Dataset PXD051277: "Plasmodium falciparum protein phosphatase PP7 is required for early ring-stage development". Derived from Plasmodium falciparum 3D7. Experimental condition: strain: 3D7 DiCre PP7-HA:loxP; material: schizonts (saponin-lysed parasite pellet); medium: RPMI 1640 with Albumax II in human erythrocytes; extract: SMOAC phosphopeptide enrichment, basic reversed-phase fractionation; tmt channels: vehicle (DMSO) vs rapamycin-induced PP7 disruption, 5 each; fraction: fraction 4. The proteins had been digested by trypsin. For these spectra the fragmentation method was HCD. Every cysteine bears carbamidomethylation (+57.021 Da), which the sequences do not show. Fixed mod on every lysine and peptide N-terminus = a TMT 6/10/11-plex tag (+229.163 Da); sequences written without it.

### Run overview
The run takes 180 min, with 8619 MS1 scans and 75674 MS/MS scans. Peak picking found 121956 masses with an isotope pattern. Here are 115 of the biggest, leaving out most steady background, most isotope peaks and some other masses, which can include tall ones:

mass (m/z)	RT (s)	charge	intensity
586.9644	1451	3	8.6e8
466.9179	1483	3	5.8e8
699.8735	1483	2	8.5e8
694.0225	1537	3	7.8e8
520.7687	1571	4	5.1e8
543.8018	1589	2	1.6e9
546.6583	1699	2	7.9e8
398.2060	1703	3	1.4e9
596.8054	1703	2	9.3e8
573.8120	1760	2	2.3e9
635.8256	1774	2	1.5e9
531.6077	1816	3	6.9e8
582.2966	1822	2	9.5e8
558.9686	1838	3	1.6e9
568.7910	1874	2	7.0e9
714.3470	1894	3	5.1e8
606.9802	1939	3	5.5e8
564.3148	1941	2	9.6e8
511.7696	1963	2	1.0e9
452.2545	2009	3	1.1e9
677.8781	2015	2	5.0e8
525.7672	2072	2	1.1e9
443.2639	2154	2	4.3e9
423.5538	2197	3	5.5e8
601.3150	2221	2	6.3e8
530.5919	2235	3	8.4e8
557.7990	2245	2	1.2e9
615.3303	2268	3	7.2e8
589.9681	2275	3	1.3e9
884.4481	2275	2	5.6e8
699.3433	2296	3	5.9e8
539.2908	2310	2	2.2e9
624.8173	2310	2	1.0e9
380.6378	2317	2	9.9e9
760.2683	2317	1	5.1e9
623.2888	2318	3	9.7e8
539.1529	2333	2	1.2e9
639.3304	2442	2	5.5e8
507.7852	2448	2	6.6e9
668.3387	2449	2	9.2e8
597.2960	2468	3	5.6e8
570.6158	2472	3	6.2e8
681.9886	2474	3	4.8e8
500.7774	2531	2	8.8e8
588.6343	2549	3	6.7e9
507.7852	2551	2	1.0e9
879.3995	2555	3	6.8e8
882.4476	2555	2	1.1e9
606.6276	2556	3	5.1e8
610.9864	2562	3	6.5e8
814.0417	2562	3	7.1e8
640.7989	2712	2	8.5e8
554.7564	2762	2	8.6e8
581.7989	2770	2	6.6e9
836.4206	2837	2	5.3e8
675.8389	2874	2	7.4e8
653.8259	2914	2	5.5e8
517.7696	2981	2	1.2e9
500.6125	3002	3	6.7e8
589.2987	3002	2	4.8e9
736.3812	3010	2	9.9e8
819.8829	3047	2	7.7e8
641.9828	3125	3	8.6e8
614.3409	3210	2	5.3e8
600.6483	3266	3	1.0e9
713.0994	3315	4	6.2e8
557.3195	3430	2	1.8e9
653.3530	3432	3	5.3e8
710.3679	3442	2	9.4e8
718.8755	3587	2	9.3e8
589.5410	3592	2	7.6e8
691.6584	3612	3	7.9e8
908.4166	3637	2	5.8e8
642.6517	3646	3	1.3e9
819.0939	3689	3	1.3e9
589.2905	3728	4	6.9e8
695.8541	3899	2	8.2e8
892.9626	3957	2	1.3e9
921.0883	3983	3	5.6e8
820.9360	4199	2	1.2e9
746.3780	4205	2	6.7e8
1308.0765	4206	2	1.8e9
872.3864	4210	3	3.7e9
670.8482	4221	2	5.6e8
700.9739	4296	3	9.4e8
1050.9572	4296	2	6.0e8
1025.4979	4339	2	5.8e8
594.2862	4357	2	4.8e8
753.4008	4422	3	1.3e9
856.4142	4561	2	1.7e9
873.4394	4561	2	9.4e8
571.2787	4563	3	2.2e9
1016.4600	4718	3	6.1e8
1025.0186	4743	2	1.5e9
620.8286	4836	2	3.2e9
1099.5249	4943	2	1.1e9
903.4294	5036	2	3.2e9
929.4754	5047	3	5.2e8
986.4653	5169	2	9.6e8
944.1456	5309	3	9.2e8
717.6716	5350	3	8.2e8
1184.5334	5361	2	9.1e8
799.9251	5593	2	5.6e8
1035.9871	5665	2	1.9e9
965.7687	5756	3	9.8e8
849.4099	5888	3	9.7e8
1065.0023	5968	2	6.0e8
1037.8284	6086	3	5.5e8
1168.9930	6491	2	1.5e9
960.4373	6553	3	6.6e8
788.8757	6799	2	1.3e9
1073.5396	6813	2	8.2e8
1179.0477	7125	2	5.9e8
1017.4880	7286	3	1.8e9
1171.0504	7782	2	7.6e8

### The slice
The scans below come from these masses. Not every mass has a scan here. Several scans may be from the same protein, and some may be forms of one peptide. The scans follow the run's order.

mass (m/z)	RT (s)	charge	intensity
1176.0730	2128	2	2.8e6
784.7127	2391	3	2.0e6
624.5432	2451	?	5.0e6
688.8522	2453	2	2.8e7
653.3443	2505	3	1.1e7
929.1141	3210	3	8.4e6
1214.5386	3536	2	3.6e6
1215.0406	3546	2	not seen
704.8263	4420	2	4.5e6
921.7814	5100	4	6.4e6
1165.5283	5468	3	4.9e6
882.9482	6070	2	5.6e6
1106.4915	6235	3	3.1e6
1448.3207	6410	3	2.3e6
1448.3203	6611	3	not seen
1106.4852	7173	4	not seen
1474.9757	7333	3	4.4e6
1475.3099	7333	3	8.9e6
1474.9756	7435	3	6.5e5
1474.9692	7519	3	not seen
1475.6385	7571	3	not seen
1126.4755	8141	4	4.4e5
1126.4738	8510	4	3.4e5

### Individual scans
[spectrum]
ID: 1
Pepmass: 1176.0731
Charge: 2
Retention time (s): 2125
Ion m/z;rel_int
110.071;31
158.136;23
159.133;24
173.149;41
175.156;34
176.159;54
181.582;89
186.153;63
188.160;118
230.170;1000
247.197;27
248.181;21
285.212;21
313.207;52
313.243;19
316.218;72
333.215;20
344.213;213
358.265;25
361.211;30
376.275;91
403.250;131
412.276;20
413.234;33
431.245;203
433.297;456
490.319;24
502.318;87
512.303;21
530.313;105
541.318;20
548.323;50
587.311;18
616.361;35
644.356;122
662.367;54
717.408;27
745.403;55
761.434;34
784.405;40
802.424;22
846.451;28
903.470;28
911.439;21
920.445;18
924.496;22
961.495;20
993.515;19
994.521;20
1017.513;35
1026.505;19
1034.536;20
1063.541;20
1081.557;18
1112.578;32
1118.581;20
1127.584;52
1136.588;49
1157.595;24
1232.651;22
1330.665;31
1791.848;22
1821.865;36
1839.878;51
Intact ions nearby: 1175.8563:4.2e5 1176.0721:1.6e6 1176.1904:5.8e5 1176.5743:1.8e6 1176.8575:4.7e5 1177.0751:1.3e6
Peak annotations:
230.170  intact tag
316.218  a1
344.213  b1
358.265  y1-H2O
376.275  y1
403.250  a2
413.234  b2-H2O
431.245  b2
433.297  y2
502.318  a3
512.303  b3-H2O
530.313  b3
548.323  y3
587.311  b9²⁺
616.361  a4
644.356  b4
662.367  y4
717.408  a5
745.403  b5
761.434  y5
846.451  b6
903.470  b7
924.496  y6
993.515  y7-H3PO4
994.521  y7-H3PO4 isotope
1017.513  b8
Candidate: NSVNTTGNRSS(+79.97)YVNDGK
Confidence in the match: 70%
Next best: NSVNTTGNRS(+79.97)SYVNDGK (prob. 25%)
Source protein: Phospholipid-transporting ATPase, putative (PF3D7_1223400, Q8I5I3)

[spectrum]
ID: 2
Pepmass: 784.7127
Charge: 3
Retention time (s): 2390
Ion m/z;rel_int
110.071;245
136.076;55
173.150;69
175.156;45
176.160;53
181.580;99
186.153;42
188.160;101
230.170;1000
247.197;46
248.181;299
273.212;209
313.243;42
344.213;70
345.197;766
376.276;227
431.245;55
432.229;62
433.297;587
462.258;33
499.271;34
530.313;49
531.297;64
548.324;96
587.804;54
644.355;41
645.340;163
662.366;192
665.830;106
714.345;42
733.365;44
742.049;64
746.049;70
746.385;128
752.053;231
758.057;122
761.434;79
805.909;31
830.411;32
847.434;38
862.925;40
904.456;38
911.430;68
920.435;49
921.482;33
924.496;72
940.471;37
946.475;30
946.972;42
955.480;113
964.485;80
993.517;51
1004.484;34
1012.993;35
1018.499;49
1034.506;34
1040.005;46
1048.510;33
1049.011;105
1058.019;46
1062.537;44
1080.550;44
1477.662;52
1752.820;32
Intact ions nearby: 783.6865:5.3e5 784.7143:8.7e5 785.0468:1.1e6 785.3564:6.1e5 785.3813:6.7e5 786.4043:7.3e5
Peak annotations:
136.076  Y immonium
230.170  intact tag
344.213  b1
376.276  y1
431.245  b2
433.297  y2
530.313  b3
531.297  y3-NH3
548.324  y3
644.355  b4
645.340  y4-NH3
662.366  y4
665.830  b11-H3PO4²⁺
752.053  parent-H3PO4³⁺
761.434  y5
805.909  y13-H3PO4²⁺
862.925  y14-H3PO4²⁺
911.430  b15-H3PO4²⁺
924.496  y6
993.517  y7-H2O
1080.550  y8-H2O
Candidate: NSVNT(+79.97)TGN(+0.98)RSSYVNDGK
Confidence in the match: 60%
Next best: NSVN(+0.98)T(+79.97)TGNRSSYVNDGK (prob. 15%); N(+0.98)SVNT(+79.97)TGNRSSYVNDGK (prob. 10%)
Source protein: Phospholipid-transporting ATPase, putative (PF3D7_1223400, Q8I5I3)

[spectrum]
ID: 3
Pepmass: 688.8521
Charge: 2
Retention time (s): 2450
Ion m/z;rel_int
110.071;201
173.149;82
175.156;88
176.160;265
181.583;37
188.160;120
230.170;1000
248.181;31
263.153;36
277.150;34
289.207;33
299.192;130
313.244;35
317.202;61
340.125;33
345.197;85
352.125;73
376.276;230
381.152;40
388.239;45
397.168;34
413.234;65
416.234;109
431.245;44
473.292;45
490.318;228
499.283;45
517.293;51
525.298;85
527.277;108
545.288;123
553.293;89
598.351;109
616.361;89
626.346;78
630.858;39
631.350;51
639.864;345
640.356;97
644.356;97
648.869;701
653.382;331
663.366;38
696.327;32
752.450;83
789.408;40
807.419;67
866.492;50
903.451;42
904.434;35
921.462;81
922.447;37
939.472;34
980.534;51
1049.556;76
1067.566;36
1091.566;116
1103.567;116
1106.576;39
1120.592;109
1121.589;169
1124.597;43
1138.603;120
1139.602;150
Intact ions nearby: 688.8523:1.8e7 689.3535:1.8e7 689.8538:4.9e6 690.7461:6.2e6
Peak annotations:
230.170  intact tag
376.276  y1
397.168  b1
413.234  b2-H3PO4
473.292  y2-NH3
490.318  y2
527.277  b3-H3PO4
626.346  b4-H3PO4
639.864  parent-H3PO4²⁺
653.382  y3
752.450  y4
789.408  b5-H3PO4
866.492  y5
903.451  b6-H3PO4
980.534  y6
Candidate: S(+79.97)NNVYNK
Confidence in the match: 99%
Source protein: Phospholipid-transporting ATPase, putative (PF3D7_1223400, Q8I5I3)

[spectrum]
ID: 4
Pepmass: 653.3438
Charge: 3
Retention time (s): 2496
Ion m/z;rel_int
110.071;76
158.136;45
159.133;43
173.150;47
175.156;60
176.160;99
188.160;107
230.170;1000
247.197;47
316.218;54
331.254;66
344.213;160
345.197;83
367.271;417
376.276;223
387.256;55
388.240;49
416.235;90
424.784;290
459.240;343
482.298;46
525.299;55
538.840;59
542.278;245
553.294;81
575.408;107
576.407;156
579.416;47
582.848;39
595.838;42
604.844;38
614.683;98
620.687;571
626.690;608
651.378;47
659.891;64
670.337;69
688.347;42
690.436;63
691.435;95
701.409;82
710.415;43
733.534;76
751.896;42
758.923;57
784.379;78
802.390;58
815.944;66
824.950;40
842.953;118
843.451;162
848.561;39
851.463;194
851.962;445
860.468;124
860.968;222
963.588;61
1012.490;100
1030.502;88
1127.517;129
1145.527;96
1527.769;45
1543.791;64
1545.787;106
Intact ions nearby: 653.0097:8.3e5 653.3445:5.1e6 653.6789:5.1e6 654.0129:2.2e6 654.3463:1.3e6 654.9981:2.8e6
Peak annotations:
230.170  intact tag
316.218  a1
344.213  b1
367.271  y2²⁺
376.276  y1
424.784  y3²⁺
459.240  b2
482.298  y4²⁺
538.840  y5²⁺
542.278  b3-H3PO4
620.687  parent-H3PO4³⁺
651.378  y7-NH3²⁺
659.891  y7²⁺
670.337  b4-H3PO4
701.409  y8-H3PO4²⁺
733.534  y2
758.923  y9-H3PO4²⁺
784.379  b5-H3PO4
848.561  y3
963.588  y4
1012.490  b7-H3PO4
1127.517  b8-H3PO4
Candidate: NDT(+79.97)QNLDDKK
Confidence in the match: 99%
Source protein: Phospholipid-transporting ATPase, putative (PF3D7_1223400, Q8I5I3)

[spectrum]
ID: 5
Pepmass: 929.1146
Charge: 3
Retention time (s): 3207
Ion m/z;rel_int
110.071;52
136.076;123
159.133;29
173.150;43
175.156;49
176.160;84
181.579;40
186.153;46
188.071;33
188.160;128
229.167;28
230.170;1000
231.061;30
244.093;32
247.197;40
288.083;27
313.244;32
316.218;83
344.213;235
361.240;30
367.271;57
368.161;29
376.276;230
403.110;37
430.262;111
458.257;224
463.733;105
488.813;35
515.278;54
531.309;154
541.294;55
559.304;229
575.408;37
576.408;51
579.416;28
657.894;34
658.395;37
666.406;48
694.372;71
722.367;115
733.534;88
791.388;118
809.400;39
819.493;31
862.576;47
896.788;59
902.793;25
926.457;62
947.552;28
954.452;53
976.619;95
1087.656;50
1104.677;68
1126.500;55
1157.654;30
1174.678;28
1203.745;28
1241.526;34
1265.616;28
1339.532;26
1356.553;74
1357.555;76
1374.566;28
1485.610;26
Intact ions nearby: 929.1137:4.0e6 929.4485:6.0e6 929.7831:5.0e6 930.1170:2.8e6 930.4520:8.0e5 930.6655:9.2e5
Peak annotations:
136.076  Y immonium
230.170  intact tag
231.061  int(DD)
244.093  int(DQ)
288.083  int(GDD)
316.218  a1
344.213  b1
367.271  y2²⁺
376.276  y1
403.110  int(GDDD)
430.262  a2
458.257  b2
488.813  y4²⁺
531.309  a3
541.294  b3-H2O
559.304  b3
657.894  y7-NH3²⁺
658.395  y7-NH3²⁺ isotope
666.406  y7²⁺
694.372  a4
722.367  b4
733.534  y2
791.388  b5-H3PO4
862.576  y3
954.452  b6-H3PO4
976.619  y4
1087.656  y5-NH3
1104.677  y5
1126.500  b8-H3PO4
1203.745  y6
1241.526  b9-H3PO4
1356.553  b10-H3PO4
1357.555  b10-H3PO4 isotope
Candidate: NNTYS(+79.97)YGDDDQVQNEKK
Confidence in the match: 99%
Source protein: Phospholipid-transporting ATPase, putative (PF3D7_1223400, Q8I5I3)

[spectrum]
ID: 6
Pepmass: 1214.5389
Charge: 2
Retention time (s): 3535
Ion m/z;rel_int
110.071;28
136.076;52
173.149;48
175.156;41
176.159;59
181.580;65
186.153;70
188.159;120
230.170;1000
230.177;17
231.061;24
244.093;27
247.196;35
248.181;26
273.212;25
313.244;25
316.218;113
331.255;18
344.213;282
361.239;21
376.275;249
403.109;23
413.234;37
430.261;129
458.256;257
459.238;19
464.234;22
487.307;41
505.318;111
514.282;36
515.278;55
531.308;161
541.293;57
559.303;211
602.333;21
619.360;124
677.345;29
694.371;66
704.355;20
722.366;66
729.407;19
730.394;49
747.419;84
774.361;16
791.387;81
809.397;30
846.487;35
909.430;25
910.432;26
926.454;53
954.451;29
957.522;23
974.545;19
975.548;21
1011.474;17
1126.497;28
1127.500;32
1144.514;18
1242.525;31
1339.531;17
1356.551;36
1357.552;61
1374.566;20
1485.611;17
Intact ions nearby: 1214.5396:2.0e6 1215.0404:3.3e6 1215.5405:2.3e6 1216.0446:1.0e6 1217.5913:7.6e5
Relative to scan 5, the neutral mass is about 357.26 Da lighter. Shared peaks include that scan's b1, b2, b3, b4 and y1. Shifted by that mass: that scan's y3 to 505.318 (y2 here), y4 to 619.360 (y3 here), y5 to 747.419 (y4 here), y6 to 846.487 (y5 here).
Peak annotations:
136.076  Y immonium
230.170  intact tag
231.061  int(DD)
244.093  int(DQ)
316.218  a1
344.213  b1
376.275  y1
403.109  int(GDDD)
430.261  a2
458.256  b2
487.307  y2-H2O
505.318  y2
531.308  a3
541.293  b3-H2O
559.303  b3
602.333  y3-NH3
619.360  y3
694.371  a4
704.355  b4-H2O
722.366  b4
729.407  y4-H2O
730.394  y4-NH3
747.419  y4
791.387  b5-H3PO4
846.487  y5
954.451  b6-H3PO4
957.522  y6-NH3
974.545  y6
975.548  y6 isotope
1011.474  b7-H3PO4
1126.497  b8-H3PO4
1127.500  b8-H3PO4 isotope
1356.551  b10-H3PO4
Candidate: NNTYS(+79.97)YGDDDQVQNEK
Confidence in the match: 99%
Source protein: Phospholipid-transporting ATPase, putative (PF3D7_1223400, Q8I5I3)

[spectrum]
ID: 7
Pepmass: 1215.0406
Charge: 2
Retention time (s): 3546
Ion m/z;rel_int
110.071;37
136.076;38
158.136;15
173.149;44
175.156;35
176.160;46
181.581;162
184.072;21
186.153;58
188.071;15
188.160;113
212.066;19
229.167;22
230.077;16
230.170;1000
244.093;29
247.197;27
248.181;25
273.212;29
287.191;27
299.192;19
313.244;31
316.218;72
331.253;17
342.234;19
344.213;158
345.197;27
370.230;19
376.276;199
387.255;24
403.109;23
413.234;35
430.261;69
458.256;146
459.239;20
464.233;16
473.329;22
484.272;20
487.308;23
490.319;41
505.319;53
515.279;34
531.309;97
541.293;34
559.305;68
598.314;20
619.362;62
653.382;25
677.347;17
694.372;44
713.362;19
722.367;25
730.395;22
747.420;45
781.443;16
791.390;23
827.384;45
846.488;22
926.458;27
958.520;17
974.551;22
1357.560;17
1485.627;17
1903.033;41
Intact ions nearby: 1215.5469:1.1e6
Peak annotations:
136.076  Y immonium
230.170  intact tag
316.218  a1
344.213  b1
376.276  y1
403.109  int(GDDD)
430.261  a2
458.256  b2
487.308  y2-H2O
505.319  y2
531.309  a3
541.293  b3-H2O
559.305  b3
619.362  y3
694.372  a4
722.367  b4
730.395  y4-NH3
747.420  y4
791.390  b5-H3PO4
846.488  y5
974.551  y6
Candidate: NNTYS(+79.97)YGDDDQVQNEK as its M+1 isotope
Confidence in the match: 50%
Next best: NNTYSY(+79.97)GDDDQVQNEK as its M+1 isotope (prob. 50%)
Source protein: Phospholipid-transporting ATPase, putative (PF3D7_1223400, Q8I5I3)

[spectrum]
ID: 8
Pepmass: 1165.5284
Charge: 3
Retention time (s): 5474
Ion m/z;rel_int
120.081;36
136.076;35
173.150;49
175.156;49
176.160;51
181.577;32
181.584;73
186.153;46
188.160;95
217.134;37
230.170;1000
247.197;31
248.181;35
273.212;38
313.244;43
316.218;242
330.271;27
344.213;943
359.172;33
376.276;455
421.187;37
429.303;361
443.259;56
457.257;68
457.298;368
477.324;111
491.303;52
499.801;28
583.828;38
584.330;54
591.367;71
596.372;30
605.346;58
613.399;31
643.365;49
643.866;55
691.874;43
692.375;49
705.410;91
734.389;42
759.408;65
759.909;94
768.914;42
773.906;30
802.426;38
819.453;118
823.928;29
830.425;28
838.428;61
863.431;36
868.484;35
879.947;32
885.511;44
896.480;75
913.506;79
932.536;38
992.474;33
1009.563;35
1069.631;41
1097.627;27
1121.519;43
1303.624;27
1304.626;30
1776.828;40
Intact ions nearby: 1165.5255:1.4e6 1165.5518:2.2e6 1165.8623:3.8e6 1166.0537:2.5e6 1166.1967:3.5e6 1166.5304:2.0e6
Peak annotations:
120.081  F immonium
136.076  Y immonium
230.170  intact tag
316.218  a1
344.213  b1
376.276  y1
429.303  a2
457.257  b6²⁺
457.298  b2
477.324  y2
583.828  b9-H3PO4²⁺
584.330  b9-H3PO4²⁺ isotope
591.367  y3
596.372  b3-NH3
613.399  b3
705.410  y4
802.426  y5-NH3
819.453  y5
885.511  a6
896.480  b6-NH3
913.506  b6
932.536  y6
1009.563  b7-NH3
1069.631  a8
1097.627  b8
Candidate: NLRNGELAS(+79.97)FSYEM(+15.99)ENTS(+79.97)NINNNTK
Confidence in the match: 30%
Next best: NLRNGELAS(+79.97)FSYEM(+15.99)ENT(+79.97)SNINNNTK (prob. 20%); NLRNGELAS(+79.97)FSY(+79.97)EM(+15.99)ENTSNINNNTK (prob. 15%); NLRNGELAS(+79.97)FS(+79.97)YEM(+15.99)ENTSNINNNTK (prob. 15%)
Source protein: Phospholipid-transporting ATPase, putative (PF3D7_1223400, Q8I5I3)

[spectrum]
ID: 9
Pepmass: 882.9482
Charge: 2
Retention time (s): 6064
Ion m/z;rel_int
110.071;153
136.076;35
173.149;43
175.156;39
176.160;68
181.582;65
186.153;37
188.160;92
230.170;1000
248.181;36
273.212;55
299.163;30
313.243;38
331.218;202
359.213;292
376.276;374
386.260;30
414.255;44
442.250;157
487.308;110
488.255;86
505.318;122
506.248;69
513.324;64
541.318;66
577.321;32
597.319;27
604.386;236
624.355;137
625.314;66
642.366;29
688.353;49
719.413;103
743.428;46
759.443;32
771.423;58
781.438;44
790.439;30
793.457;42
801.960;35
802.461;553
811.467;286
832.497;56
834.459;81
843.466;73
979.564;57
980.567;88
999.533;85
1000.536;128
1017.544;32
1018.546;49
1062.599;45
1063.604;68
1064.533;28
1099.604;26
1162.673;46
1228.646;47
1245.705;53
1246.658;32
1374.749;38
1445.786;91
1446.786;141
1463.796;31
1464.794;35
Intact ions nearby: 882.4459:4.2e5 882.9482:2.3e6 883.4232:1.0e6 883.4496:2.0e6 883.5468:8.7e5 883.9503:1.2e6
Peak annotations:
230.170  intact tag
331.218  a1
359.213  b1
376.276  y1
442.250  b2-CH4SO
487.308  y2-H2O
505.318  y2
506.248  b2
541.318  b3-CH4SO
577.321  a3
604.386  y3
688.353  b4-H3PO4
719.413  y4
832.497  y5
979.564  y6
1062.599  y7-H3PO4
Candidate: EM(+15.99)VT(+79.97)FIDVEK
Confidence in the match: 99%
Source protein: Phospholipid-transporting ATPase, putative (PF3D7_1223400, Q8I5I3)

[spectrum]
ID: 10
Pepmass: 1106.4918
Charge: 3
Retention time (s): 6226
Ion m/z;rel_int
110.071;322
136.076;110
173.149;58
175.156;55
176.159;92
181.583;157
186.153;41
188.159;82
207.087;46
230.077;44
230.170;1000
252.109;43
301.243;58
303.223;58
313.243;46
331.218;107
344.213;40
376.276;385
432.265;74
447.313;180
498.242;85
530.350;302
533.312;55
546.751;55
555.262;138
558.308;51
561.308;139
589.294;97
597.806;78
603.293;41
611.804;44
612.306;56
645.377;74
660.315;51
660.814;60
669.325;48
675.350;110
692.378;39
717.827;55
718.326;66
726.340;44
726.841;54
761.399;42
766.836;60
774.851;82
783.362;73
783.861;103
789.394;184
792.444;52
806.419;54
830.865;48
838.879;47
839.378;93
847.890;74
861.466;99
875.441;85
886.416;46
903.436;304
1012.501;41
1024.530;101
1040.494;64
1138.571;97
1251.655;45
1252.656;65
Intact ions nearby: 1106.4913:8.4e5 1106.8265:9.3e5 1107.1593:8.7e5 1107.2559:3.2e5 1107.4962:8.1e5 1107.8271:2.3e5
Peak annotations:
110.071  H immonium
136.076  Y immonium
230.170  intact tag
303.223  a1
331.218  b1
376.276  y1
432.265  b2
447.313  y2
530.350  y3-CH4SO
533.312  a3
555.262  b8-H3PO4²⁺
561.308  b3
611.804  b9-H3PO4²⁺
612.306  b9-H3PO4²⁺ isotope
645.377  y4-CH4SO
675.350  b4
726.340  b11-H3PO4²⁺
726.841  b11-H3PO4²⁺ isotope
761.399  a5
783.362  b12-H3PO4²⁺
783.861  b12-H3PO4²⁺ isotope
789.394  b5
792.444  y5-CH4SO
875.441  a6
886.416  b6-NH3
903.436  b6
1012.501  a7
1040.494  b7
Candidate: TTENNNHS(+79.97)LNDNQLLNY(+79.97)SFDM(+15.99)AK
Confidence in the match: 65%
Next best: TTENNNHS(+79.97)LNDNQLLNYS(+79.97)FDM(+15.99)AK (prob. 30%)
Source protein: Phospholipid-transporting ATPase, putative (PF3D7_1223400, Q8I5I3)

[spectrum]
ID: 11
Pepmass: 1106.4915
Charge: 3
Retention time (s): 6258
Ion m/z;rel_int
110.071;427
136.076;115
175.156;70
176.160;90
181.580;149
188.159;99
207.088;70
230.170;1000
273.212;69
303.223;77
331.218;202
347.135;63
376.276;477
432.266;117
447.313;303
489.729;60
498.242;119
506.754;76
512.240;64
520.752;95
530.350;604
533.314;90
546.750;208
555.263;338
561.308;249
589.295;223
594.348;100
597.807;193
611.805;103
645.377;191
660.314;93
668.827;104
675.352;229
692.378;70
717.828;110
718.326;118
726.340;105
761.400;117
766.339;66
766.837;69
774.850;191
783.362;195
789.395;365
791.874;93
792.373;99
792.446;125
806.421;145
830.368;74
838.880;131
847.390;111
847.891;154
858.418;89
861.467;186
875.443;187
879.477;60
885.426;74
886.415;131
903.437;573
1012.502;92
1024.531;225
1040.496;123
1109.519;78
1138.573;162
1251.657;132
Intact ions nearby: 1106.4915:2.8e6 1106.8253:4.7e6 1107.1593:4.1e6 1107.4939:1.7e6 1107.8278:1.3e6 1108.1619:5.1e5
Peak annotations:
110.071  H immonium
136.076  Y immonium
230.170  intact tag
303.223  a1
331.218  b1
376.276  y1
432.266  b2
447.313  y2
512.240  b7-NH3²⁺
520.752  b7²⁺
530.350  y3-CH4SO
533.314  a3
555.263  b8-H3PO4²⁺
561.308  b3
594.348  y3
611.805  b9-H3PO4²⁺
645.377  y4-CH4SO
668.827  b10-H3PO4²⁺
675.352  b4
726.340  b11-H3PO4²⁺
761.400  a5
783.362  b12-H3PO4²⁺
789.395  b5
792.446  y5-CH4SO
847.390  b13-H3PO4²⁺
847.891  b13-H3PO4²⁺ isotope
875.443  a6
879.477  y6-CH4SO
885.426  b6-H2O
886.415  b6-NH3
903.437  b6
1012.502  a7
1040.496  b7
1109.519  b8-H3PO4
Candidate: TTENNNHS(+79.97)LNDNQLLNY(+79.97)SFDM(+15.99)AK
Confidence in the match: 55%
Next best: TTENNNHS(+79.97)LNDNQLLNYS(+79.97)FDM(+15.99)AK (prob. 45%)
Source protein: Phospholipid-transporting ATPase, putative (PF3D7_1223400, Q8I5I3)

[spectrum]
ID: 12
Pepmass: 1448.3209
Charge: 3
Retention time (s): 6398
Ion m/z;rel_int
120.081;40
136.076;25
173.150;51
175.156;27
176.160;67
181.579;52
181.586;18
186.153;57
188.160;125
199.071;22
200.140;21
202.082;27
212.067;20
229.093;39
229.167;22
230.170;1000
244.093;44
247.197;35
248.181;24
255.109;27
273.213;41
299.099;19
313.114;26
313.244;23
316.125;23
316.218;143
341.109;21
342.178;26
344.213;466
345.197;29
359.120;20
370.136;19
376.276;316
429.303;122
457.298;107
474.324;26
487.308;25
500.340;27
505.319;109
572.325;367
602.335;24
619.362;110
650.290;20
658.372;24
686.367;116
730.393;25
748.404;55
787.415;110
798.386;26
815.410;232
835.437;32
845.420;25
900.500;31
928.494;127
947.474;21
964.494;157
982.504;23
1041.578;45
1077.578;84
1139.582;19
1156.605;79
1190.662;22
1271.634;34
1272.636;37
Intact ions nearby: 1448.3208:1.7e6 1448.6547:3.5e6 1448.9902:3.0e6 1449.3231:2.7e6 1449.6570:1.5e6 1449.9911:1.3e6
Peak annotations:
120.081  F immonium
136.076  Y immonium
202.082  int(SN)
229.093  int(NN)
230.170  intact tag
244.093  int(NE)
316.125  int(SNN)
316.218  a1
341.109  int(DNE-H2O)
342.178  int(NNL)
344.213  b1
359.120  int(DNE)
376.276  y1
429.303  a2
457.298  b2
487.308  y2-H2O
505.319  y2
572.325  b3
602.335  y3-NH3
619.362  y3
658.372  a4
686.367  b4
730.393  y4-H2O
748.404  y4
787.415  a5
798.386  b5-NH3
815.410  b5
900.500  a6
928.494  b6
964.494  y6-H3PO4
1041.578  b7
1077.578  y7-H3PO4
1139.582  b8-NH3
1156.605  b8
1190.662  y8-H3PO4
1271.634  b9
1272.636  b9 isotope
Candidate: NIDNELIDDRYNESNNNCSETSNNLLFS(+79.97)ENEK
Confidence in the match: 60%
Next best: NIDNELIDDRYNESNNNCSETS(+79.97)NNLLFSENEK (prob. 10%); NIDNELIDDRYNESNNNCS(+79.97)ETSNNLLFSENEK (prob. 10%); NIDNELIDDRYNESNNNCSET(+79.97)SNNLLFSENEK (prob. 5%)
Source protein: Phospholipid-transporting ATPase, putative (PF3D7_1223400, Q8I5I3)

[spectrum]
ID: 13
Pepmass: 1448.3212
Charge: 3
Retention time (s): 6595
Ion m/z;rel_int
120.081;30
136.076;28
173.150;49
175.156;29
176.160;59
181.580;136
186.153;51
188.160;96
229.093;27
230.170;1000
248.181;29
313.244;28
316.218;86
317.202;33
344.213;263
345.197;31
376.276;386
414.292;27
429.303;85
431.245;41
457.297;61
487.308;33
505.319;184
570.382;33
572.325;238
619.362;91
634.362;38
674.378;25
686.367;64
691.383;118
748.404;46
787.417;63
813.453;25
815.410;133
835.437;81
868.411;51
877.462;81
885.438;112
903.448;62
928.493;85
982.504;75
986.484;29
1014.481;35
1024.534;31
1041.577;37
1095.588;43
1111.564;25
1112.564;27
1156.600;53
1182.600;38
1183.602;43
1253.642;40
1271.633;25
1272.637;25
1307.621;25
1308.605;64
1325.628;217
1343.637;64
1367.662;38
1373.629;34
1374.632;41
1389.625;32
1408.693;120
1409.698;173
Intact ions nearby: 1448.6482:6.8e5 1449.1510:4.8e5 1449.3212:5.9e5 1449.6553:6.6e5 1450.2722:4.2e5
Peak annotations:
120.081  F immonium
136.076  Y immonium
229.093  int(NN)
230.170  intact tag
316.218  a1
344.213  b1
376.276  y1
429.303  a2
457.297  b2
487.308  y2-H2O
505.319  y2
572.325  b3
619.362  y3
686.367  b4
748.404  y4
787.417  a5
815.410  b5
835.437  y5
928.493  b6
982.504  y6
1041.577  b7
1095.588  y7
1156.600  b8
1271.633  b9
1272.637  b9 isotope
Candidate: NIDNELIDDRYNESNNNCSETS(+79.97)NNLLFSENEK
Confidence in the match: 30%
Next best: NIDNELIDDRYNESNNNCS(+79.97)ETSNNLLFSENEK (prob. 25%); NIDNELIDDRYNESNNNCSET(+79.97)SNNLLFSENEK (prob. 20%); NIDNELIDDRYNES(+79.97)NNNCSETSNNLLFSENEK (prob. 15%)
Source protein: Phospholipid-transporting ATPase, putative (PF3D7_1223400, Q8I5I3)

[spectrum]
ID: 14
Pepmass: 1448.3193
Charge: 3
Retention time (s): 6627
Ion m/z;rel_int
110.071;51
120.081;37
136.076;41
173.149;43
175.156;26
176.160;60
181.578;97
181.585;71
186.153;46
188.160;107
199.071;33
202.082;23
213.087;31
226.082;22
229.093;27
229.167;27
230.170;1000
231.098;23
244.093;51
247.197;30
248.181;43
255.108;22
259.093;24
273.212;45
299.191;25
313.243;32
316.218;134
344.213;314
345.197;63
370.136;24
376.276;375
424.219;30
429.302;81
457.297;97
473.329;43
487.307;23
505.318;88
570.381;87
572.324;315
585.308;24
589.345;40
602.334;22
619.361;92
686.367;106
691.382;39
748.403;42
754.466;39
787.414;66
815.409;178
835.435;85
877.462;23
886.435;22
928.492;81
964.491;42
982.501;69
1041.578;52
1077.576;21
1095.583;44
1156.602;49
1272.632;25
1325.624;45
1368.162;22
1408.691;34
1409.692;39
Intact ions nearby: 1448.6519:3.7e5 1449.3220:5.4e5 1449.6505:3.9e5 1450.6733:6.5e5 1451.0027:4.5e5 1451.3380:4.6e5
Peak annotations:
120.081  F immonium
136.076  Y immonium
202.082  int(SN)
213.087  int(ET-H2O)
226.082  int(NE-H2O)
229.093  int(NN)
230.170  intact tag
231.098  int(ET)
244.093  int(NE)
316.218  a1
344.213  b1
376.276  y1
429.302  a2
457.297  b2
487.307  y2-H2O
505.318  y2
572.324  b3
602.334  y3-NH3
619.361  y3
686.367  b4
748.403  y4
787.414  a5
815.409  b5
835.435  y5
928.492  b6
964.491  y6-H2O
982.501  y6
1041.578  b7
1077.576  y7-H2O
1095.583  y7
1156.602  b8
Candidate: NIDNELIDDRYNESNNNCSETS(+79.97)NNLLFSENEK
Confidence in the match: 30%
Next best: NIDNELIDDRYNESNNNCS(+79.97)ETSNNLLFSENEK (prob. 25%); NIDNELIDDRYNESNNNCSET(+79.97)SNNLLFSENEK (prob. 15%); NIDNELIDDRYNES(+79.97)NNNCSETSNNLLFSENEK (prob. 15%)
Source protein: Phospholipid-transporting ATPase, putative (PF3D7_1223400, Q8I5I3)

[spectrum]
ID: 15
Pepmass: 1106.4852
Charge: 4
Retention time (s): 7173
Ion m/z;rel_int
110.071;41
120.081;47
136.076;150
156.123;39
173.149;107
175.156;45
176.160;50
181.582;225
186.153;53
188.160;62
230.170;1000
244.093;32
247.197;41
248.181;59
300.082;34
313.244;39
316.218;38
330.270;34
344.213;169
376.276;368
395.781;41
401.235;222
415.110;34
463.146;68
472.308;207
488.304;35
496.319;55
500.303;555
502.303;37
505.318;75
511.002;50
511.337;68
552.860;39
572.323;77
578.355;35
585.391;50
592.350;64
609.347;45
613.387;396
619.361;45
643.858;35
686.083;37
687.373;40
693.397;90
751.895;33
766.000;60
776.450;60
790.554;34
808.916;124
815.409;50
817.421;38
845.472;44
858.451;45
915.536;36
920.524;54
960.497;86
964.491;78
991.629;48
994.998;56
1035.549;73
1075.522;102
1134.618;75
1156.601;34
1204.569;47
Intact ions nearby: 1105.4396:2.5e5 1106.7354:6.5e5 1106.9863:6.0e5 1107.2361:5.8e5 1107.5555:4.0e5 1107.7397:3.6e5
Peak annotations:
120.081  F immonium
136.076  Y immonium
230.170  intact tag
316.218  a1
344.213  b1
376.276  y1
505.318  y2
572.323  b3
619.361  y3
815.409  b5
817.421  y5-H3PO4
964.491  y6-H3PO4
1156.601  b8
Candidate: NIDNELIDDRYNESNNNCSETS(+79.97)NNLLFS(+79.97)ENEK
Confidence in the match: 20%
Next best: NIDNELIDDRYNESNNNCS(+79.97)ETSNNLLFS(+79.97)ENEK (prob. 20%); NIDNELIDDRYNES(+79.97)NNNCSETSNNLLFS(+79.97)ENEK (prob. 15%); NIDNELIDDRY(+79.97)NESNNNCSETSNNLLFS(+79.97)ENEK (prob. 15%)
Source protein: Phospholipid-transporting ATPase, putative (PF3D7_1223400, Q8I5I3), if the peptide is right

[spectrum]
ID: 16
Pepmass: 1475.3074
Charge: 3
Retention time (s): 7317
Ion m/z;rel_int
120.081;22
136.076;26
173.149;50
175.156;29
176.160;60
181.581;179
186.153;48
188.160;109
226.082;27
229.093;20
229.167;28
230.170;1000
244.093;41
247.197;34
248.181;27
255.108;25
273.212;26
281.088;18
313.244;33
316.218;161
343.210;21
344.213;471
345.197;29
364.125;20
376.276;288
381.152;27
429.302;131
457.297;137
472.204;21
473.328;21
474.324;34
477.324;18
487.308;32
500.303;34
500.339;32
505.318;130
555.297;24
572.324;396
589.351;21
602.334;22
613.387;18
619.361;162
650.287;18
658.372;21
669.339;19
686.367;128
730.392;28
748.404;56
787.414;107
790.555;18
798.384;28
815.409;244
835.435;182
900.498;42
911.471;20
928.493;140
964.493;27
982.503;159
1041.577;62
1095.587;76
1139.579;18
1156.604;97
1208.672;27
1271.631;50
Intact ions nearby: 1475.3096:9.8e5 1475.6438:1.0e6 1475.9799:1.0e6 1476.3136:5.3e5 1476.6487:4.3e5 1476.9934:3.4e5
Peak annotations:
120.081  F immonium
136.076  Y immonium
226.082  int(NE-H2O)
229.093  int(NN)
230.170  intact tag
244.093  int(NE)
316.218  a1
344.213  b1
376.276  y1
429.302  a2
457.297  b2
472.204  int(IDNE)
487.308  y2-H2O
505.318  y2
555.297  b3-NH3
572.324  b3
602.334  y3-NH3
619.361  y3
658.372  a4
669.339  b4-NH3
686.367  b4
730.392  y4-H2O
748.404  y4
787.414  a5
798.384  b5-NH3
815.409  b5
835.435  y5
900.498  a6
911.471  b6-NH3
928.493  b6
964.493  y6-H2O
982.503  y6
1041.577  b7
1095.587  y7
1139.579  b8-NH3
1156.604  b8
1208.672  y8
1271.631  b9
Candidate: NIDNELIDDRYNESNNNCS(+79.97)ETS(+79.97)NNLLFSENEK as its M+1 isotope
Confidence in the match: 15%
Next best: NIDNELIDDRYNES(+79.97)NNNCSETS(+79.97)NNLLFSENEK as its M+1 isotope (prob. 10%); NIDNELIDDRY(+79.97)NESNNNCSETS(+79.97)NNLLFSENEK as its M+1 isotope (prob. 10%); NIDNELIDDRYNES(+79.97)NNNCS(+79.97)ETSNNLLFSENEK as its M+1 isotope (prob. 10%)
Source protein: Phospholipid-transporting ATPase, putative (PF3D7_1223400, Q8I5I3), if the peptide is right

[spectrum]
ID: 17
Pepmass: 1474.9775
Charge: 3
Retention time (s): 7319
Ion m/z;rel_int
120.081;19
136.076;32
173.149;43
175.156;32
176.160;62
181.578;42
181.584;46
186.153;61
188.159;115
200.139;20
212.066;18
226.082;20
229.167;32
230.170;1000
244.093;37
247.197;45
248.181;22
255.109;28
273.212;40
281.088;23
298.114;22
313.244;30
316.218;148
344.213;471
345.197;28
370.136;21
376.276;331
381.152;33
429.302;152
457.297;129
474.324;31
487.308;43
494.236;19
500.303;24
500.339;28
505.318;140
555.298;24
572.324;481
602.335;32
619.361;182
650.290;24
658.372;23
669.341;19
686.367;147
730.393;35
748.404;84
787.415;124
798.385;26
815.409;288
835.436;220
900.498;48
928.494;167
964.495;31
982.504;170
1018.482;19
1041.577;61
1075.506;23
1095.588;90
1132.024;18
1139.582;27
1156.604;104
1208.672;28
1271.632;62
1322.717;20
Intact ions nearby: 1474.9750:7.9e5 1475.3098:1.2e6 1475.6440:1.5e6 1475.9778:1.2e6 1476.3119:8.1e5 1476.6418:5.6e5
Peak annotations:
120.081  F immonium
136.076  Y immonium
226.082  int(NE-H2O)
230.170  intact tag
244.093  int(NE)
316.218  a1
344.213  b1
376.276  y1
429.302  a2
457.297  b2
487.308  y2-H2O
505.318  y2
555.298  b3-NH3
572.324  b3
602.335  y3-NH3
619.361  y3
658.372  a4
669.341  b4-NH3
686.367  b4
730.393  y4-H2O
748.404  y4
787.415  a5
798.385  b5-NH3
815.409  b5
835.436  y5
900.498  a6
928.494  b6
964.495  y6-H2O
982.504  y6
1041.577  b7
1095.588  y7
1132.024  b17²⁺
1139.582  b8-NH3
1156.604  b8
1208.672  y8
1271.632  b9
1322.717  y9
Candidate: NIDNELIDDRYNESNNNCS(+79.97)ETS(+79.97)NNLLFSENEK
Confidence in the match: 30%
Next best: NIDNELIDDRYNESNNNCS(+79.97)ET(+79.97)SNNLLFSENEK (prob. 25%); NIDNELIDDRYNESNNNCSET(+79.97)S(+79.97)NNLLFSENEK (prob. 20%)
Source protein: Phospholipid-transporting ATPase, putative (PF3D7_1223400, Q8I5I3), if the peptide is right

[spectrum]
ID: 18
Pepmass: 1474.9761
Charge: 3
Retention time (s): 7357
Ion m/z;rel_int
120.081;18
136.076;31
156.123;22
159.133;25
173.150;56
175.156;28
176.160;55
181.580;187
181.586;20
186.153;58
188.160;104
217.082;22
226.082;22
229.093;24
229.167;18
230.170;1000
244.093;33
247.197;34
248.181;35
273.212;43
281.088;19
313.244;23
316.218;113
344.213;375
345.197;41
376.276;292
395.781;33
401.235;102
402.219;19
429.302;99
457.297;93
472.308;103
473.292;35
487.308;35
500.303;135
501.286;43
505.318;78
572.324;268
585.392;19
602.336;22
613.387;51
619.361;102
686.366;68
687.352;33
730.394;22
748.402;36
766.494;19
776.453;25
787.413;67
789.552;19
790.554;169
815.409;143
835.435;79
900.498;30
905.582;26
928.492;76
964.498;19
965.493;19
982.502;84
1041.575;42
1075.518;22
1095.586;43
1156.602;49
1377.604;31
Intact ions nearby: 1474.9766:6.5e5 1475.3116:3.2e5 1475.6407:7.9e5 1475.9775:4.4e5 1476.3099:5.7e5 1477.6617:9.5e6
Peak annotations:
120.081  F immonium
136.076  Y immonium
217.082  int(ES)
226.082  int(NE-H2O)
229.093  int(NN)
230.170  intact tag
244.093  int(NE)
316.218  a1
344.213  b1
376.276  y1
429.302  a2
457.297  b2
487.308  y2-H2O
505.318  y2
572.324  b3
602.336  y3-NH3
619.361  y3
686.366  b4
730.394  y4-H2O
748.402  y4
787.413  a5
815.409  b5
835.435  y5
900.498  a6
928.492  b6
964.498  y6-H2O
982.502  y6
1041.575  b7
1095.586  y7
1156.602  b8
Candidate: NIDNELIDDRYNESNNNCS(+79.97)ETS(+79.97)NNLLFSENEK
Confidence in the match: 15%
Next best: NIDNELIDDRYNES(+79.97)NNNCSETS(+79.97)NNLLFSENEK (prob. 10%); NIDNELIDDRY(+79.97)NESNNNCSETS(+79.97)NNLLFSENEK (prob. 10%); NIDNELIDDRYNES(+79.97)NNNCS(+79.97)ETSNNLLFSENEK (prob. 10%)
Source protein: Phospholipid-transporting ATPase, putative (PF3D7_1223400, Q8I5I3), if the peptide is right

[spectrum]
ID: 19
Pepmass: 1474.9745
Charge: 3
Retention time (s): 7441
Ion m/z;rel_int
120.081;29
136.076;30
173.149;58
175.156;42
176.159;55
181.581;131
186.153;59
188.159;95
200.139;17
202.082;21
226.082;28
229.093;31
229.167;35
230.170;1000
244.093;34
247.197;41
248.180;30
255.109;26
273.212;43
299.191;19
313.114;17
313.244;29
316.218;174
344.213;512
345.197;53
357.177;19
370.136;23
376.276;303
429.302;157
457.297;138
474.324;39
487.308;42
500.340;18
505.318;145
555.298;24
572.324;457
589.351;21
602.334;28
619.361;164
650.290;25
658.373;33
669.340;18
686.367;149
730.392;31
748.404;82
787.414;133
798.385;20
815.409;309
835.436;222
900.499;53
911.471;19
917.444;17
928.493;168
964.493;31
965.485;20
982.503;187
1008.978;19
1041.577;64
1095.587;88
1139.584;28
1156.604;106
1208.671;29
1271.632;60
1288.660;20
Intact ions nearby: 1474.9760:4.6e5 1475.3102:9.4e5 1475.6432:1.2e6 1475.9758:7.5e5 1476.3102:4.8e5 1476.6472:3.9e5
Peak annotations:
120.081  F immonium
136.076  Y immonium
226.082  int(NE-H2O)
229.093  int(NN)
230.170  intact tag
244.093  int(NE)
316.218  a1
344.213  b1
357.177  int(NEL)
376.276  y1
429.302  a2
457.297  b2
487.308  y2-H2O
505.318  y2
555.298  b3-NH3
572.324  b3
602.334  y3-NH3
619.361  y3
658.373  a4
669.340  b4-NH3
686.367  b4
730.392  y4-H2O
748.404  y4
787.414  a5
798.385  b5-NH3
815.409  b5
835.436  y5
900.499  a6
911.471  b6-NH3
917.444  b13²⁺
928.493  b6
964.493  y6-H2O
965.485  y6-NH3
982.503  y6
1008.978  b15-H3PO4²⁺
1041.577  b7
1095.587  y7
1139.584  b8-NH3
1156.604  b8
1208.671  y8
1271.632  b9
Candidate: NIDNELIDDRYNES(+79.97)NNNCSETS(+79.97)NNLLFSENEK
Confidence in the match: 30%
Next best: NIDNELIDDRYNES(+79.97)NNNCS(+79.97)ETSNNLLFSENEK (prob. 25%); NIDNELIDDRYNES(+79.97)NNNCSET(+79.97)SNNLLFSENEK (prob. 20%); NIDNELIDDRYNESNNNCS(+79.97)ETS(+79.97)NNLLFSENEK (prob. 10%)
Source protein: Phospholipid-transporting ATPase, putative (PF3D7_1223400, Q8I5I3)

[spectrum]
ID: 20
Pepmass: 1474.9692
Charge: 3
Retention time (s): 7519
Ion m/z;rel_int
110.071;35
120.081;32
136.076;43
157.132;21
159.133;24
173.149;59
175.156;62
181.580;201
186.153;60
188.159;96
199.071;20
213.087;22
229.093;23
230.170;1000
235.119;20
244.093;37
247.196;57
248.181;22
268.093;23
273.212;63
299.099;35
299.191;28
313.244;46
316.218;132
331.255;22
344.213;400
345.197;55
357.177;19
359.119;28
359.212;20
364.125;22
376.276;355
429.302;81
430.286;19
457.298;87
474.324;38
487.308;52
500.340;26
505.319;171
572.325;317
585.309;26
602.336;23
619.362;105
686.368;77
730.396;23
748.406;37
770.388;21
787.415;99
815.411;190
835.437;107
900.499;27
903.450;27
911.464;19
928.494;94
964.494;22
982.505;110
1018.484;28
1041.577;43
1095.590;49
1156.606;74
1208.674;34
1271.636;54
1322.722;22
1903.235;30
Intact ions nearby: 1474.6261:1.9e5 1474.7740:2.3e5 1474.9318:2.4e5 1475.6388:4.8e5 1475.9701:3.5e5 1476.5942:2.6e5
Peak annotations:
120.081  F immonium
136.076  Y immonium
229.093  int(NN)
230.170  intact tag
244.093  int(NE)
316.218  a1
344.213  b1
357.177  int(NEL)
359.119  int(DNE)
376.276  y1
429.302  a2
457.298  b2
487.308  y2-H2O
505.319  y2
572.325  b3
602.336  y3-NH3
619.362  y3
686.368  b4
730.396  y4-H2O
748.406  y4
787.415  a5
815.411  b5
835.437  y5
900.499  a6
911.464  b6-NH3
928.494  b6
964.494  y6-H2O
982.505  y6
1041.577  b7
1095.590  y7
1156.606  b8
1208.674  y8
1271.636  b9
1322.722  y9
Candidate: NIDNELIDDRYNESNNNCS(+79.97)ETS(+79.97)NNLLFSENEK
Confidence in the match: 15%
Next best: NIDNELIDDRYNES(+79.97)NNNCS(+79.97)ETSNNLLFSENEK (prob. 10%); NIDNELIDDRY(+79.97)NESNNNCS(+79.97)ETSNNLLFSENEK (prob. 10%); NIDNELIDDRYNES(+79.97)NNNCSETS(+79.97)NNLLFSENEK (prob. 10%)
Source protein: Phospholipid-transporting ATPase, putative (PF3D7_1223400, Q8I5I3), if the peptide is right

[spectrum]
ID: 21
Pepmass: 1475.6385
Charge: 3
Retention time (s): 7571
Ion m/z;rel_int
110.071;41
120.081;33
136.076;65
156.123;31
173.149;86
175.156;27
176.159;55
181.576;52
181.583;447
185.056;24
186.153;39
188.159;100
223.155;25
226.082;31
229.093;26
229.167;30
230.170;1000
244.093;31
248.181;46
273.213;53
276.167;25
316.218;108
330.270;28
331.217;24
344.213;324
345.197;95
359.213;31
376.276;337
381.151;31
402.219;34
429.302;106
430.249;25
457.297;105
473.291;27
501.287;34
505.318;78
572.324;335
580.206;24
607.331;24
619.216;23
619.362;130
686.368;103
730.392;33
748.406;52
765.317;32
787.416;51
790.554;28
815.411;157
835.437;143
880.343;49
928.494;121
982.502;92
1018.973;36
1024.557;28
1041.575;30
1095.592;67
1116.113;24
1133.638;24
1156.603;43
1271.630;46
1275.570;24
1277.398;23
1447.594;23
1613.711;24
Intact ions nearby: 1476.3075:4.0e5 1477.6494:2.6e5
Peak annotations:
120.081  F immonium
136.076  Y immonium
226.082  int(NE-H2O)
229.093  int(NN)
230.170  intact tag
244.093  int(NE)
316.218  a1
344.213  b1
376.276  y1
429.302  a2
457.297  b2
505.318  y2
572.324  b3
619.362  y3
686.368  b4
730.392  y4-H2O
748.406  y4
787.416  a5
815.411  b5
835.437  y5
928.494  b6
982.502  y6
1024.557  b7-NH3
1041.575  b7
1095.592  y7
1156.603  b8
1271.630  b9
Candidate: NIDNELIDDRYNESNNNCS(+79.97)ETS(+79.97)NNLLFSENEK as its M+2 isotope
Confidence in the match: 10%
Next best: NIDNELIDDRY(+79.97)NES(+79.97)N(+0.98)NNCSETSNNLLFSENEK as its M+1 isotope (prob. 5%); NIDNELIDDRYNES(+79.97)NNNCSETS(+79.97)NNLLFSENEK as its M+2 isotope (prob. 5%); NIDNELIDDRY(+79.97)NESNNNCSETS(+79.97)NNLLFSENEK as its M+2 isotope (prob. 5%)
Source protein: Phospholipid-transporting ATPase, putative (PF3D7_1223400, Q8I5I3), if the peptide is right

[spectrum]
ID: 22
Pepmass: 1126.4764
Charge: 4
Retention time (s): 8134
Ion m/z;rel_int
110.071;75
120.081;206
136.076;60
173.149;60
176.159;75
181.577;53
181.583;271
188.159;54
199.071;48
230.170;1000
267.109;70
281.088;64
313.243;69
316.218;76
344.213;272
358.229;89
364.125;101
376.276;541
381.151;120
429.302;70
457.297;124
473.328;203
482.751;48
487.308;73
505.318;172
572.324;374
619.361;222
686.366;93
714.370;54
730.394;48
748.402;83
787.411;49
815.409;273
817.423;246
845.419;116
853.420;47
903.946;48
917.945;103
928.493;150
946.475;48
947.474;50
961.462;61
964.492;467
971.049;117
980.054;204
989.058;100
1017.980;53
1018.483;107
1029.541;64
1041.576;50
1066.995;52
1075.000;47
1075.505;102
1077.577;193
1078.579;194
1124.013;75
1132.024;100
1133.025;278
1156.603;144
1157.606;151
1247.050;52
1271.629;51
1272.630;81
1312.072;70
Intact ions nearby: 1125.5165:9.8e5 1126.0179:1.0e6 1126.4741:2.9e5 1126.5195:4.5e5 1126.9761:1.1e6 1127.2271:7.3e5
Peak annotations:
120.081  F immonium
136.076  Y immonium
230.170  intact tag
316.218  a1
344.213  b1
376.276  y1
429.302  a2
457.297  b2
482.751  y6-H3PO4²⁺
487.308  y2-H2O
505.318  y2
572.324  b3
619.361  y3
686.366  b4
714.370  b10²⁺
730.394  y4-H2O
748.402  y4
787.411  a5
815.409  b5
817.423  y5-H3PO4
928.493  b6
964.492  y6-H3PO4
1017.980  b15²⁺
1018.483  b15²⁺ isotope
1041.576  b7
1075.000  b16²⁺
1075.505  b16²⁺ isotope
1077.577  y7-H3PO4
1078.579  y7-H3PO4 isotope
1132.024  b17²⁺
1156.603  b8
1157.606  b8 isotope
1271.629  b9
Candidate: NIDNELIDDRYNESNNNCS(+79.97)ETS(+79.97)NNLLFS(+79.97)ENEK
Confidence in the match: 40%
Next best: NIDNELIDDRYNESNNNCSET(+79.97)S(+79.97)NNLLFS(+79.97)ENEK (prob. 30%); NIDNELIDDRYNESNNNCS(+79.97)ET(+79.97)SNNLLFS(+79.97)ENEK (prob. 25%)
Source protein: Phospholipid-transporting ATPase, putative (PF3D7_1223400, Q8I5I3)

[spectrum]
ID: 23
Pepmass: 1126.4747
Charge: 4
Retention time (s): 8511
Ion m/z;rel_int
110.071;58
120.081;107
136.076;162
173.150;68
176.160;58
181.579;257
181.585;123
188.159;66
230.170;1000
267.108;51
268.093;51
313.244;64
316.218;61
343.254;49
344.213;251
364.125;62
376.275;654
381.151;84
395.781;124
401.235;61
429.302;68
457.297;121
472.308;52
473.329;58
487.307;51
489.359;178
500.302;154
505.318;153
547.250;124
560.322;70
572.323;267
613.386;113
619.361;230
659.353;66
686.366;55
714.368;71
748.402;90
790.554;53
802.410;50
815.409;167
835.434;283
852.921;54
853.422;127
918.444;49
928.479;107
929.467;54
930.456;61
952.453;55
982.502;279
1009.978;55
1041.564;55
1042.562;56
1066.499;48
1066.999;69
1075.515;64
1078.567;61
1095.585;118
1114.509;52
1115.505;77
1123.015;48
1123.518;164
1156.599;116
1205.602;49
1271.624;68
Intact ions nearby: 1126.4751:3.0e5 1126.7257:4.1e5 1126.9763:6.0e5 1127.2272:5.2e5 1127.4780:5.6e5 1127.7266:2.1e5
Peak annotations:
120.081  F immonium
136.076  Y immonium
230.170  intact tag
316.218  a1
344.213  b1
376.275  y1
429.302  a2
457.297  b2
487.307  y2-H2O
505.318  y2
572.323  b3
619.361  y3
686.366  b4
714.368  b10²⁺
748.402  y4
815.409  b5
835.434  y5
852.921  b12²⁺
982.502  y6
1078.567  y7-NH3
1095.585  y7
1123.015  b17-H3PO4²⁺
1156.599  b8
1271.624  b9
Candidate: NIDNELIDDRYNES(+79.97)NNNCS(+79.97)ETS(+79.97)NNLLFSENEK
Confidence in the match: 35%
Next best: NIDNELIDDRYNES(+79.97)NNNCSET(+79.97)S(+79.97)NNLLFSENEK (prob. 25%); NIDNELIDDRYNES(+79.97)NNNCS(+79.97)ET(+79.97)SNNLLFSENEK (prob. 25%); NIDNELIDDRYNESNNNCS(+79.97)ET(+79.97)S(+79.97)NNLLFSENEK (prob. 5%)
Source protein: Phospholipid-transporting ATPase, putative (PF3D7_1223400, Q8I5I3)

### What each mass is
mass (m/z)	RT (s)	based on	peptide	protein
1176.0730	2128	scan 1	NSVNTTGNRSS(+79.97)YVNDGK (site uncertain)	Phospholipid-transporting ATPase, putative (Q8I5I3)
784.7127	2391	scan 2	NSVNT(+79.97)TGN(+0.98)RSSYVNDGK (uncertain)	Phospholipid-transporting ATPase, putative (Q8I5I3)
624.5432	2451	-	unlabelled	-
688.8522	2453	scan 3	S(+79.97)NNVYNK	Phospholipid-transporting ATPase, putative (Q8I5I3)
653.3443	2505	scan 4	NDT(+79.97)QNLDDKK	Phospholipid-transporting ATPase, putative (Q8I5I3)
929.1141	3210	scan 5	NNTYS(+79.97)YGDDDQVQNEKK	Phospholipid-transporting ATPase, putative (Q8I5I3)
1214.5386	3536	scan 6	NNTYS(+79.97)YGDDDQVQNEK	Phospholipid-transporting ATPase, putative (Q8I5I3)
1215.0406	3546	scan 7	NNTYS(+79.97)YGDDDQVQNEK as its M+1 isotope (site uncertain)	Phospholipid-transporting ATPase, putative (Q8I5I3)
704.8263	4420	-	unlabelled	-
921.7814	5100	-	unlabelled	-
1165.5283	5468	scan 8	NLRNGELAS(+79.97)FSYEM(+15.99)ENTS(+79.97)NINNNTK (site uncertain)	Phospholipid-transporting ATPase, putative (Q8I5I3)
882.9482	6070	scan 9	EM(+15.99)VT(+79.97)FIDVEK	Phospholipid-transporting ATPase, putative (Q8I5I3)
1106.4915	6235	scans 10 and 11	TTENNNHS(+79.97)LNDNQLLNY(+79.97)SFDM(+15.99)AK (site uncertain)	Phospholipid-transporting ATPase, putative (Q8I5I3)
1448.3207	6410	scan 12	NIDNELIDDRYNESNNNCSETSNNLLFS(+79.97)ENEK (site uncertain)	Phospholipid-transporting ATPase, putative (Q8I5I3)
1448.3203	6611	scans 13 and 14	NIDNELIDDRYNESNNNCSETS(+79.97)NNLLFSENEK (site uncertain)	Phospholipid-transporting ATPase, putative (Q8I5I3)
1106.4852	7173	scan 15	NIDNELIDDRYNESNNNCSETS(+79.97)NNLLFS(+79.97)ENEK (only a guess)	Phospholipid-transporting ATPase, putative (Q8I5I3), if the peptide is right
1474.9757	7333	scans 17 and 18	NIDNELIDDRYNESNNNCS(+79.97)ETS(+79.97)NNLLFSENEK (only a guess)	Phospholipid-transporting ATPase, putative (Q8I5I3), if the peptide is right
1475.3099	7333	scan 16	NIDNELIDDRYNESNNNCS(+79.97)ETS(+79.97)NNLLFSENEK as its M+1 isotope (only a guess)	Phospholipid-transporting ATPase, putative (Q8I5I3), if the peptide is right
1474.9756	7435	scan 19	NIDNELIDDRYNES(+79.97)NNNCSETS(+79.97)NNLLFSENEK (site uncertain)	Phospholipid-transporting ATPase, putative (Q8I5I3)
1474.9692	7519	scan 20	NIDNELIDDRYNESNNNCS(+79.97)ETS(+79.97)NNLLFSENEK (only a guess)	Phospholipid-transporting ATPase, putative (Q8I5I3), if the peptide is right
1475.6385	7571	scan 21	NIDNELIDDRYNESNNNCS(+79.97)ETS(+79.97)NNLLFSENEK as its M+2 isotope (only a guess)	Phospholipid-transporting ATPase, putative (Q8I5I3), if the peptide is right
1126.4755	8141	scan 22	NIDNELIDDRYNESNNNCS(+79.97)ETS(+79.97)NNLLFS(+79.97)ENEK (site uncertain)	Phospholipid-transporting ATPase, putative (Q8I5I3)
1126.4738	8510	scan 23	NIDNELIDDRYNES(+79.97)NNNCS(+79.97)ETS(+79.97)NNLLFSENEK (site uncertain)	Phospholipid-transporting ATPase, putative (Q8I5I3)

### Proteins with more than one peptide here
- Scans 1, 2, 3, 4, 5, 6, 7, 8, 9, 10, 11, 12, 13, 14, 19, 22 and 23: 9 peptides of Phospholipid-transporting ATPase, putative (PF3D7_1223400, Q8I5I3). These scans cover residues 210-216, 227-258, 395-417, 473-482, 492-508, 535-544, 558-574 and 815-839 of its 1618 residues. Scans 15, 16, 17, 18, 20 and 21 may belong here too.